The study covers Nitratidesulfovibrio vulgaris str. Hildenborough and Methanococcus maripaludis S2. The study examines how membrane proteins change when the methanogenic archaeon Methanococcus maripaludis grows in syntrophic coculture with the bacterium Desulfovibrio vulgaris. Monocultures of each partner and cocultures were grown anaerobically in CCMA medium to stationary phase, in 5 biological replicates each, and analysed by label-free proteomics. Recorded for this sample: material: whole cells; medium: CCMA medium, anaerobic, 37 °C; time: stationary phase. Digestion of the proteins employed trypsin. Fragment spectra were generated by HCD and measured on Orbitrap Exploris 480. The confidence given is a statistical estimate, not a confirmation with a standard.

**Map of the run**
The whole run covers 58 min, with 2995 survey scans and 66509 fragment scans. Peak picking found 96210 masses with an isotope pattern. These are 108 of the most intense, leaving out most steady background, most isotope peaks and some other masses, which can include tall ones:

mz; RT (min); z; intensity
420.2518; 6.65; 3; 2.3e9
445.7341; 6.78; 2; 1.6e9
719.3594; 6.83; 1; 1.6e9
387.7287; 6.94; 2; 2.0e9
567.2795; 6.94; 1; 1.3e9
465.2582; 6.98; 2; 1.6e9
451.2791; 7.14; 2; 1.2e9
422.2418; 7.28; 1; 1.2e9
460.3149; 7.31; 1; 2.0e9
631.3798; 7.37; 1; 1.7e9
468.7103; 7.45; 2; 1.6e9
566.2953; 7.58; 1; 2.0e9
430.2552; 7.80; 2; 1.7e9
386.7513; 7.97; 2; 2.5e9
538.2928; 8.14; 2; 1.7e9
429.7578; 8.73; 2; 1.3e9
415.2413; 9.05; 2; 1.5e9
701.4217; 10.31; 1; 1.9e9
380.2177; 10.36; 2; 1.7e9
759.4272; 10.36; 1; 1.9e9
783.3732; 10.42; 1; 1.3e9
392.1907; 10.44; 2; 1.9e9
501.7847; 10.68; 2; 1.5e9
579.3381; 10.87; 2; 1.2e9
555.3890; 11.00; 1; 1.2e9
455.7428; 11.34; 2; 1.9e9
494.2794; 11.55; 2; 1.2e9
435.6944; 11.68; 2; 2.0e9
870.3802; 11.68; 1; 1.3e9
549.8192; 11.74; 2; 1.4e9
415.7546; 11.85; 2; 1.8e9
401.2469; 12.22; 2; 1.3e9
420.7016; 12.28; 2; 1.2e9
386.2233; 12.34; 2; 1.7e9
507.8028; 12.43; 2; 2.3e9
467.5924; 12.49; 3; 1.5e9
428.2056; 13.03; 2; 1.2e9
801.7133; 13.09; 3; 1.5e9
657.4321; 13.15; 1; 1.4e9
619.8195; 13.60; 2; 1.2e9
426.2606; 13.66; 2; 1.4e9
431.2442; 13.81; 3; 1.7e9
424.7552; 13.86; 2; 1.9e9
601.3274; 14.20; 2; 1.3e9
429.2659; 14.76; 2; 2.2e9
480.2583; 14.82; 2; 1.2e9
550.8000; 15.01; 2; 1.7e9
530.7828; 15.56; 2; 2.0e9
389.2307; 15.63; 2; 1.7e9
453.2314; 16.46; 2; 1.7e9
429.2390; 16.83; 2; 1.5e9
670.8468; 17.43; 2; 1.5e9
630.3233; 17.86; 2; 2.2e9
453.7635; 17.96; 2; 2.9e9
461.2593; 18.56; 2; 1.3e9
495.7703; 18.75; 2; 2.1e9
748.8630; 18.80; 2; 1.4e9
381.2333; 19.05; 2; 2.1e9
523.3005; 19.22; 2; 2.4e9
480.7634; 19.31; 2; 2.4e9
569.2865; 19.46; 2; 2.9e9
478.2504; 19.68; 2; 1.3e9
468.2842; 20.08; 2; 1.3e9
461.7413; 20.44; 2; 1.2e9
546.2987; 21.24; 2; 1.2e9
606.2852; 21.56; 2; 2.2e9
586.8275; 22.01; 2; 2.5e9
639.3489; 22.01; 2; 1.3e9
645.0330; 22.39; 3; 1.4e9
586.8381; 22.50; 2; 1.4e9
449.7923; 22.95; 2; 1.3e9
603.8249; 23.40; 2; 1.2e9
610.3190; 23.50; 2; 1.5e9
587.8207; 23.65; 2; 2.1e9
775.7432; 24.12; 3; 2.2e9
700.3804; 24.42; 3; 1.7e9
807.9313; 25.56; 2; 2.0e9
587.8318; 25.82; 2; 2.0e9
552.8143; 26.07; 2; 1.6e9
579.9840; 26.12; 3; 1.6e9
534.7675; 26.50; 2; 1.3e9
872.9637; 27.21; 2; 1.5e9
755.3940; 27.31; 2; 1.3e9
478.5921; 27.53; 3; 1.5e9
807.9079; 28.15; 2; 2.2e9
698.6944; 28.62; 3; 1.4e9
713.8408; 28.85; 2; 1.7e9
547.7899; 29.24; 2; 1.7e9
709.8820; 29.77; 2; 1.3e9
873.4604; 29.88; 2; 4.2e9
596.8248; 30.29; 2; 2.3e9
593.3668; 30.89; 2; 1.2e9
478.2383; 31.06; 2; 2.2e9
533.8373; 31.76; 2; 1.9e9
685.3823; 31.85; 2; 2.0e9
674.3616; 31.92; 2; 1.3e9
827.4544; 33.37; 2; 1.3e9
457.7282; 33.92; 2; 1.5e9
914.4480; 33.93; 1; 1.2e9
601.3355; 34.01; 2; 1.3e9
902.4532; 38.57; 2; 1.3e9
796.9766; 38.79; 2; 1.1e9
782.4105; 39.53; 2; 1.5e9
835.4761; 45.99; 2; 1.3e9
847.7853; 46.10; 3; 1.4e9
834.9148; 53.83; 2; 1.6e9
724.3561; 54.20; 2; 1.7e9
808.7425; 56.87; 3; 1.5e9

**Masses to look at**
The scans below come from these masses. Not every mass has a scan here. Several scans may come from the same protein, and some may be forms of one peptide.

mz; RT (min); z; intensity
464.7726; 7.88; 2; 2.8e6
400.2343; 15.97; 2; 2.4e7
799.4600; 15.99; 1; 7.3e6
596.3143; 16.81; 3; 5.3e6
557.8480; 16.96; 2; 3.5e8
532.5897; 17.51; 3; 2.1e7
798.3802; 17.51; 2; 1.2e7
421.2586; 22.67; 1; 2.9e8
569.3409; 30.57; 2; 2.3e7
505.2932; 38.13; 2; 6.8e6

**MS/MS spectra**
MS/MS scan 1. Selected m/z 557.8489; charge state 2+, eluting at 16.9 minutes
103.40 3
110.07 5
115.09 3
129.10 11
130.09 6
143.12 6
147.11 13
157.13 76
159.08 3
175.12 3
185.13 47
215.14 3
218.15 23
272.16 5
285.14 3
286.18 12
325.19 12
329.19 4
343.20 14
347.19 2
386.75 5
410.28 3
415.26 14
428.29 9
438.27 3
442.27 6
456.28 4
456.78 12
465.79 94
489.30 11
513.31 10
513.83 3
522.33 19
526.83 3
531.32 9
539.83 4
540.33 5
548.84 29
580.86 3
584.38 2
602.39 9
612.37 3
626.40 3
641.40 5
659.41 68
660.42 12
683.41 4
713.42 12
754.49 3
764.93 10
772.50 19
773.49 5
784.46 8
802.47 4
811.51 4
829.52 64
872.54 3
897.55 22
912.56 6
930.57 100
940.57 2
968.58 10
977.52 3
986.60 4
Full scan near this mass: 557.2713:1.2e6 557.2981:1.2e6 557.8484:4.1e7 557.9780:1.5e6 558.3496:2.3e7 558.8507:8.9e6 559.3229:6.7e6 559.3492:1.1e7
Peptide: unidentified

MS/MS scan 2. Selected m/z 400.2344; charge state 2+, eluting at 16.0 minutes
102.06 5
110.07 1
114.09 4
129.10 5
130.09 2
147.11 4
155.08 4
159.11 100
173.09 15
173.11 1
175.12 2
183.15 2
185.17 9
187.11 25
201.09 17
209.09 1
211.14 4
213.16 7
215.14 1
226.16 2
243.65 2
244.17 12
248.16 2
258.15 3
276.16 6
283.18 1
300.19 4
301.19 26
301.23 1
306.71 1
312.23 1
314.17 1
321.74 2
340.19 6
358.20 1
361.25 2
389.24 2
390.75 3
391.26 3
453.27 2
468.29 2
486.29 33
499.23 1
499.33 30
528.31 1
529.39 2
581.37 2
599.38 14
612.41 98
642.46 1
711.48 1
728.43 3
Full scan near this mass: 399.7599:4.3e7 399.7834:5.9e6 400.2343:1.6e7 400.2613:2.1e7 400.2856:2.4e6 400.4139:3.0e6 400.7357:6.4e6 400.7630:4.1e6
Peptide: AEIPLEK
Assignment confidence: 0.99
From: DHH family protein (DVU_0456, Q72EW2, Nitratidesulfovibrio vulgaris)
Explained peaks: 147.11: y(1), 276.16: y(2), 389.24: y(3), 486.29: y(4), 243.65: y(4)++, 599.38: y(5), 300.19: y(5)++, 728.43: y(6), 201.09: b(2), 314.17: b(3), 129.10: y(1)-H2O, 130.09: y(1)-NH3, 258.15: y(2)-H2O, 468.29: y(4)-H2O, 581.37: y(5)-H2O, 173.09: a(2), 340.19: internal EIP, 453.27: internal EIPL, 102.06: immonium E
Probable second peptide in the scan: SVIVVGPK (2+), giving 187.11: b(2), 244.17: y(2), 301.19: y(3), 499.33: y(5), 612.41: y(6), 711.48: y(7)

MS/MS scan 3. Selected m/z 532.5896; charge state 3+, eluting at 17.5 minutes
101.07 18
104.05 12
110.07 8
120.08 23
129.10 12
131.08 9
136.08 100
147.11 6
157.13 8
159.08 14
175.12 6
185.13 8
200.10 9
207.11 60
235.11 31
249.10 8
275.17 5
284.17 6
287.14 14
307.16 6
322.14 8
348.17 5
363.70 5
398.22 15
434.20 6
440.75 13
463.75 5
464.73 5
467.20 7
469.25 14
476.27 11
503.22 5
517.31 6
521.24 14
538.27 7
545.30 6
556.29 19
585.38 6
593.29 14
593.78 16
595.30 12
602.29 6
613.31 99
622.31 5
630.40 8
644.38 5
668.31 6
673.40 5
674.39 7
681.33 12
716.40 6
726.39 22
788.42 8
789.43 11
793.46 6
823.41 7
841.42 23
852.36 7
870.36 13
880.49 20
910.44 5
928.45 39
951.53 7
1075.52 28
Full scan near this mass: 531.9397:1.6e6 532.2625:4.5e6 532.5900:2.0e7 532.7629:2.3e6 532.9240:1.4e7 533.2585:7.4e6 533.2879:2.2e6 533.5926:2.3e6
Peptide: YASAQFSDIGSAGGHK
Assignment confidence: 0.99
From: DHH family protein (DVU_0456, Q72EW2, Nitratidesulfovibrio vulgaris)
Explained peaks: 147.11: y(1), 284.17: y(2), 398.22: y(4), 469.25: y(5), 556.29: y(6), 613.31: y(7), 307.16: y(7)++, 726.39: y(8), 363.70: y(8)++, 841.42: y(9), 928.45: y(10), 464.73: y(10)++, 1075.52: y(11), 538.27: y(11)++, 602.29: y(12)++, 681.33: y(14)++, 235.11: b(2), 322.14: b(3), 521.24: b(5), 668.31: b(6), 870.36: b(8), 129.10: y(1)-H2O, 595.30: y(7)-H2O, 823.41: y(9)-H2O, 910.44: y(10)-H2O, 593.29: y(12)-H2O++, 593.78: y(12)-NH3++, 503.22: b(5)-H2O, 852.36: b(8)-H2O, 207.11: a(2), 131.08: internal AS-CO, 159.08: internal AS, 200.10: internal AQ, 287.14: internal SAQ, 434.20: internal SAQF, 101.07: immonium Q, 110.07: immonium H, 120.08: immonium F, 136.08: immonium Y
Probable second peptide in the scan: LASYLDKVR (2+), giving 175.12: y(1), 185.13: b(2), 517.31: y(4), 630.40: y(5), 793.46: y(6), 880.49: y(7), 951.53: y(8)

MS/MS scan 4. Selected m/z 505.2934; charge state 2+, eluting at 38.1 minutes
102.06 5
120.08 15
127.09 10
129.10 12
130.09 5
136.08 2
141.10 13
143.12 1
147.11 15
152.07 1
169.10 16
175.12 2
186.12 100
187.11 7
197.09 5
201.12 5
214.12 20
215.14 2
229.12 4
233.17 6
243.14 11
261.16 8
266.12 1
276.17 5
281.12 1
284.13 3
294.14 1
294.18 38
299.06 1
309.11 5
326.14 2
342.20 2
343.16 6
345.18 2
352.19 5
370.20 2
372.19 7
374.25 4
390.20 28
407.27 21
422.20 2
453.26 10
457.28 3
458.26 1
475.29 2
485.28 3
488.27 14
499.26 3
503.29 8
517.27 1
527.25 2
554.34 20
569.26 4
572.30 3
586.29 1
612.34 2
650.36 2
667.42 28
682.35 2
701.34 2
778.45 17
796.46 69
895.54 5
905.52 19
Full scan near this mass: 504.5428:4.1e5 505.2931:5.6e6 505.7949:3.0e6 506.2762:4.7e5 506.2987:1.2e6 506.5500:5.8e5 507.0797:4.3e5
Peptide: NVELFIFK
Assignment confidence: 0.99
From: DHH family protein (DVU_0456, Q72EW2, Nitratidesulfovibrio vulgaris)
Explained peaks: 147.11: y(1), 294.18: y(2), 407.27: y(3), 554.34: y(4), 667.42: y(5), 796.46: y(6), 895.54: y(7), 214.12: b(2), 343.16: b(3), 129.10: y(1)-H2O, 130.09: y(1)-NH3, 276.17: y(2)-H2O, 778.45: y(6)-H2O, 197.09: b(2)-NH3, 326.14: b(3)-NH3, 586.29: b(5)-NH3, 186.12: a(2), 201.12: internal VE-CO, 215.14: internal EL-CO, 229.12: internal VE, 233.17: internal LF-CO, 243.14: internal EL, 261.16: internal LF, 342.20: internal VEL, 372.19: internal ELF-H2O, 374.25: internal LFI, 390.20: internal ELF, 503.29: internal ELFI, 102.06: immonium E, 120.08: immonium F

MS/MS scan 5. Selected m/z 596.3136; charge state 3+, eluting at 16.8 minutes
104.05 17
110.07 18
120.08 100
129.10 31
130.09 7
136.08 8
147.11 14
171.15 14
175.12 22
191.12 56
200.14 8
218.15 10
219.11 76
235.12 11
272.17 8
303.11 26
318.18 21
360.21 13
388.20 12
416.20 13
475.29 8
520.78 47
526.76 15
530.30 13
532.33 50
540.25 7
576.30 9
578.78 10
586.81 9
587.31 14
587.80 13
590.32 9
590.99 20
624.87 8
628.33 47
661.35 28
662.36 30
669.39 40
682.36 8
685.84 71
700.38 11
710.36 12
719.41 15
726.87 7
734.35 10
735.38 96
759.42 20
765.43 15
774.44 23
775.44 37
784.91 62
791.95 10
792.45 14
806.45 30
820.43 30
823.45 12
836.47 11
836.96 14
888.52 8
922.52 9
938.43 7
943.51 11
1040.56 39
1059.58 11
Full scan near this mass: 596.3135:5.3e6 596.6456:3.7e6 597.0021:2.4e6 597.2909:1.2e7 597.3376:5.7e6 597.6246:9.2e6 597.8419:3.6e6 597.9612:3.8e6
Peptide: FAVVDSQPHHHPLFR
Assignment confidence: 0.99
From: DHH family protein (DVU_0456, Q72EW2, Nitratidesulfovibrio vulgaris)
Explained peaks: 175.12: y(1), 532.33: y(4), 669.39: y(5), 806.45: y(6), 943.51: y(7), 1040.56: y(8), 520.78: y(8)++, 628.33: y(10)++, 685.84: y(11)++, 735.38: y(12)++, 784.91: y(13)++, 820.43: y(14)++, 219.11: b(2), 318.18: b(3), 576.30: y(9)-NH3++, 726.87: y(12)-NH3++, 191.12: a(2), 235.12: internal PH, 110.07: immonium H, 120.08: immonium F

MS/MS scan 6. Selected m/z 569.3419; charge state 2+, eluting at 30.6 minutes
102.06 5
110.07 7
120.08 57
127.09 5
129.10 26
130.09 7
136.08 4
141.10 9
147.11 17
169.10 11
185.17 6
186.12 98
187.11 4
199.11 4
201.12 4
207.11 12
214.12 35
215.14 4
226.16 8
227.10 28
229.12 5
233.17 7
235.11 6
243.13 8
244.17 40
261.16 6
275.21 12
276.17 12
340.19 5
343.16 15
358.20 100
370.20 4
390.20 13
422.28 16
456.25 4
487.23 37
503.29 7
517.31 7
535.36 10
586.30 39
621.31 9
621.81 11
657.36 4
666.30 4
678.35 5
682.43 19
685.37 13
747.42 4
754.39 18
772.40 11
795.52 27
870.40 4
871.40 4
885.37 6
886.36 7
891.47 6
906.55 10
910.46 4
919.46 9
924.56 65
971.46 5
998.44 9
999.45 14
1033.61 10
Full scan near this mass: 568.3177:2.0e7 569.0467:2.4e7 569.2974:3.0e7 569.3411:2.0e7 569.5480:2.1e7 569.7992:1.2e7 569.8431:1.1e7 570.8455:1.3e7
Compared with scan 4, the neutral mass is about 128.10 Da heavier. The peaks in common include scan 4's b(2), b(3) and y(1). Shifted by that mass: scan 4's y(2) to 422.28 (y(3) here), y(3) to 535.36 (y(4) here), y(4) to 682.43 (y(5) here), y(5) to 795.52 (y(6) here), y(6) to 924.56 (y(7) here).
Peptide: NVELFIFKK
Assignment confidence: 0.99
From: DHH family protein (DVU_0456, Q72EW2, Nitratidesulfovibrio vulgaris)
Explained peaks: 147.11: y(1), 275.21: y(2), 422.28: y(3), 535.36: y(4), 682.43: y(5), 795.52: y(6), 924.56: y(7), 214.12: b(2), 343.16: b(3), 456.25: b(4), 129.10: y(1)-H2O, 130.09: y(1)-NH3, 906.55: y(7)-H2O, 186.12: a(2), 201.12: internal VE-CO, 215.14: internal EL-CO, 229.12: internal VE, 233.17: internal LF-CO, 243.13: internal EL, 261.16: internal LF, 276.17: internal FK, 390.20: internal ELF, 102.06: immonium E, 120.08: immonium F
Probable second peptide in the scan: NRTDVVSFLGAGFYDHHIPK (4+), giving 244.17: y(2), 487.23: b(4), 586.30: b(5), 685.37: b(6), 772.40: b(7), 919.46: b(8)

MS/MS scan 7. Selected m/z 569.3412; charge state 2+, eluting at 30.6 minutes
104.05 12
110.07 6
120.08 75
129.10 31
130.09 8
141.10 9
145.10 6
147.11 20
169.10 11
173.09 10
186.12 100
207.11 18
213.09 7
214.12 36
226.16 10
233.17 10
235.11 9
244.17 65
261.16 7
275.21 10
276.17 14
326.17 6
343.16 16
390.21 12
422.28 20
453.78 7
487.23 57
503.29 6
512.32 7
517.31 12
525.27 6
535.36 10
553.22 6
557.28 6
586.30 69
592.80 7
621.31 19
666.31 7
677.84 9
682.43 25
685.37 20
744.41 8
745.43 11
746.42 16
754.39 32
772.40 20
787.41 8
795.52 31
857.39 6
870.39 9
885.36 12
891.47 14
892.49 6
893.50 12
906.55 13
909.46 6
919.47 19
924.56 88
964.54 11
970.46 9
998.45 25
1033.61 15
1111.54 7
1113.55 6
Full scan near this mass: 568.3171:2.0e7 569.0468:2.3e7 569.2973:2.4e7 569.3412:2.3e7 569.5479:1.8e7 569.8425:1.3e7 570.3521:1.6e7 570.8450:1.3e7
The same precursor as scan 6 and at about the same time. Recurring here: scan 6's b(3), y(1), y(2), y(3), y(4), y(5), y(6) and y(7).
Peptide: NVELFIFKK
Assignment confidence: 0.99
From: DHH family protein (DVU_0456, Q72EW2, Nitratidesulfovibrio vulgaris)
Explained peaks: 147.11: y(1), 275.21: y(2), 422.28: y(3), 535.36: y(4), 682.43: y(5), 795.52: y(6), 924.56: y(7), 512.32: y(8)++, 214.12: b(2), 343.16: b(3), 129.10: y(1)-H2O, 130.09: y(1)-NH3, 906.55: y(7)-H2O, 453.78: y(7)-H2O++, 186.12: a(2), 233.17: internal LF-CO, 261.16: internal LF, 276.17: internal FK, 390.21: internal ELF, 503.29: internal ELFI, 120.08: immonium F
Probable second peptide in the scan: NRTDVVSFLGAGFYDHHIPK (4+), giving 244.17: y(2), 487.23: b(4), 586.30: b(5), 685.37: b(6), 772.40: b(7), 909.46: y(7), 919.47: b(8), 1113.55: y(9)

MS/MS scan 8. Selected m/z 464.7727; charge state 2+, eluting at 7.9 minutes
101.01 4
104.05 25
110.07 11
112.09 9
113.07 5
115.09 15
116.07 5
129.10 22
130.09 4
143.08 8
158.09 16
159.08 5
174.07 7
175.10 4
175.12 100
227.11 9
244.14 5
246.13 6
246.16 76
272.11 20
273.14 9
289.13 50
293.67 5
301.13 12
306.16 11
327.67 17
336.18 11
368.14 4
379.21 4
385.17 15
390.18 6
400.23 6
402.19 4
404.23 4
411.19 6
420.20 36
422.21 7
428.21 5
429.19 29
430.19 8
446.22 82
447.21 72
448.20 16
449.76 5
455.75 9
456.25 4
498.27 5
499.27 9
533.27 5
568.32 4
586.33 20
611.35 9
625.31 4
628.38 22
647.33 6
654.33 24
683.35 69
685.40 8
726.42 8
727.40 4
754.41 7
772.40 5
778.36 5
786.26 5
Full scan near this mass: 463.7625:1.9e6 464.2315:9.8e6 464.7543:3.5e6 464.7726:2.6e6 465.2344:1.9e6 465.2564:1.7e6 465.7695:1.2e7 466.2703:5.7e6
Peptide: SRVPGASVR
Assignment confidence: 0.45
From: Fusaric acid resistance protein conserved region (DVU_0077, Q72FY6, Nitratidesulfovibrio vulgaris), if the peptide is right
Explained peaks: 175.12: y(1), 586.33: y(6), 293.67: y(6)++, 685.40: y(7), 244.14: b(2), 568.32: b(6), 754.41: b(8), 158.09: y(1)-NH3, 227.11: b(2)-NH3, 112.09: immonium R-NH3

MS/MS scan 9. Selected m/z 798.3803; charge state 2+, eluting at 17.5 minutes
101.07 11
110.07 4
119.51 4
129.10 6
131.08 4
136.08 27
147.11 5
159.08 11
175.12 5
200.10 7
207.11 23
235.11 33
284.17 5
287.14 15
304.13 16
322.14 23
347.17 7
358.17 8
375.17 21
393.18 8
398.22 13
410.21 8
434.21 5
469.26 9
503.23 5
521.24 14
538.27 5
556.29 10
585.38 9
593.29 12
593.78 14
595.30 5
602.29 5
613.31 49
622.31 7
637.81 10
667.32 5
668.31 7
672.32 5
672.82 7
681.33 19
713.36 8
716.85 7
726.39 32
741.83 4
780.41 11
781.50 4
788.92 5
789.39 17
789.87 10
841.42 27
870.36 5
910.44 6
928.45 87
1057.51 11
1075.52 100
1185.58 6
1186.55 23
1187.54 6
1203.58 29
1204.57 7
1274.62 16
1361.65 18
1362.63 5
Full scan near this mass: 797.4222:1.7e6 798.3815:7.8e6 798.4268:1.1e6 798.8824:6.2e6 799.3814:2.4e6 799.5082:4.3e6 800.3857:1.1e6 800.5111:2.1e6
The same neutral mass as scan 3, in a different charge state and at about the same time. The peaks in common include that scan's y(7), y(8), y(9), y(10), y(11), y(11)++, y(12)++ and y(14)++.
Peptide: YASAQFSDIGSAGGHK
Assignment confidence: 0.99
From: DHH family protein (DVU_0456, Q72EW2, Nitratidesulfovibrio vulgaris)
Explained peaks: 147.11: y(1), 284.17: y(2), 398.22: y(4), 469.26: y(5), 556.29: y(6), 613.31: y(7), 726.39: y(8), 841.42: y(9), 928.45: y(10), 1075.52: y(11), 538.27: y(11)++, 1203.58: y(12), 602.29: y(12)++, 1274.62: y(13), 637.81: y(13)++, 1361.65: y(14), 681.33: y(14)++, 716.85: y(15)++, 235.11: b(2), 322.14: b(3), 393.18: b(4), 521.24: b(5), 668.31: b(6), 129.10: y(1)-H2O, 595.30: y(7)-H2O, 910.44: y(10)-H2O, 1057.51: y(11)-H2O, 1185.58: y(12)-H2O, 1186.55: y(12)-NH3, 593.29: y(12)-H2O++, 593.78: y(12)-NH3++, 672.32: y(14)-H2O++, 672.82: y(14)-NH3++, 304.13: b(3)-H2O, 375.17: b(4)-H2O, 503.23: b(5)-H2O, 207.11: a(2), 789.87: precursor-NH3++, 131.08: internal AS-CO, 159.08: internal AS, 200.10: internal AQ, 287.14: internal SAQ, 347.17: internal AQF, 358.17: internal ASAQ, 434.21: internal SAQF, 101.07: immonium Q, 110.07: immonium H, 136.08: immonium Y

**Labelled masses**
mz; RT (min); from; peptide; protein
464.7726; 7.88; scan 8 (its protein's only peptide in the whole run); SRVPGASVR (only a guess); Fusaric acid resistance protein conserved region (Q72FY6), if the peptide is right (rests on one peptide)
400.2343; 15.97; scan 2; AEIPLEK; DHH family protein (Q72EW2)
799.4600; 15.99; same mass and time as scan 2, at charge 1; AEIPLEK; DHH family protein (Q72EW2)
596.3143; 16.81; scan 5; FAVVDSQPHHHPLFR; DHH family protein (Q72EW2)
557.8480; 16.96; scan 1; no label; -
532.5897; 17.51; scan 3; YASAQFSDIGSAGGHK; DHH family protein (Q72EW2)
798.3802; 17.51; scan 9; YASAQFSDIGSAGGHK; DHH family protein (Q72EW2)
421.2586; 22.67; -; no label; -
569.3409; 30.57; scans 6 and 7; NVELFIFKK; DHH family protein (Q72EW2)
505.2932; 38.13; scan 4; NVELFIFK; DHH family protein (Q72EW2)

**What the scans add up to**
- Scans 2, 3, 4, 5, 6, 7 and 9: 5 peptides of DHH family protein (DVU_0456, Q72EW2, Nitratidesulfovibrio vulgaris). These scans cover residues 90-104, 280-295, 300-306 and 311-319 of its 335 residues.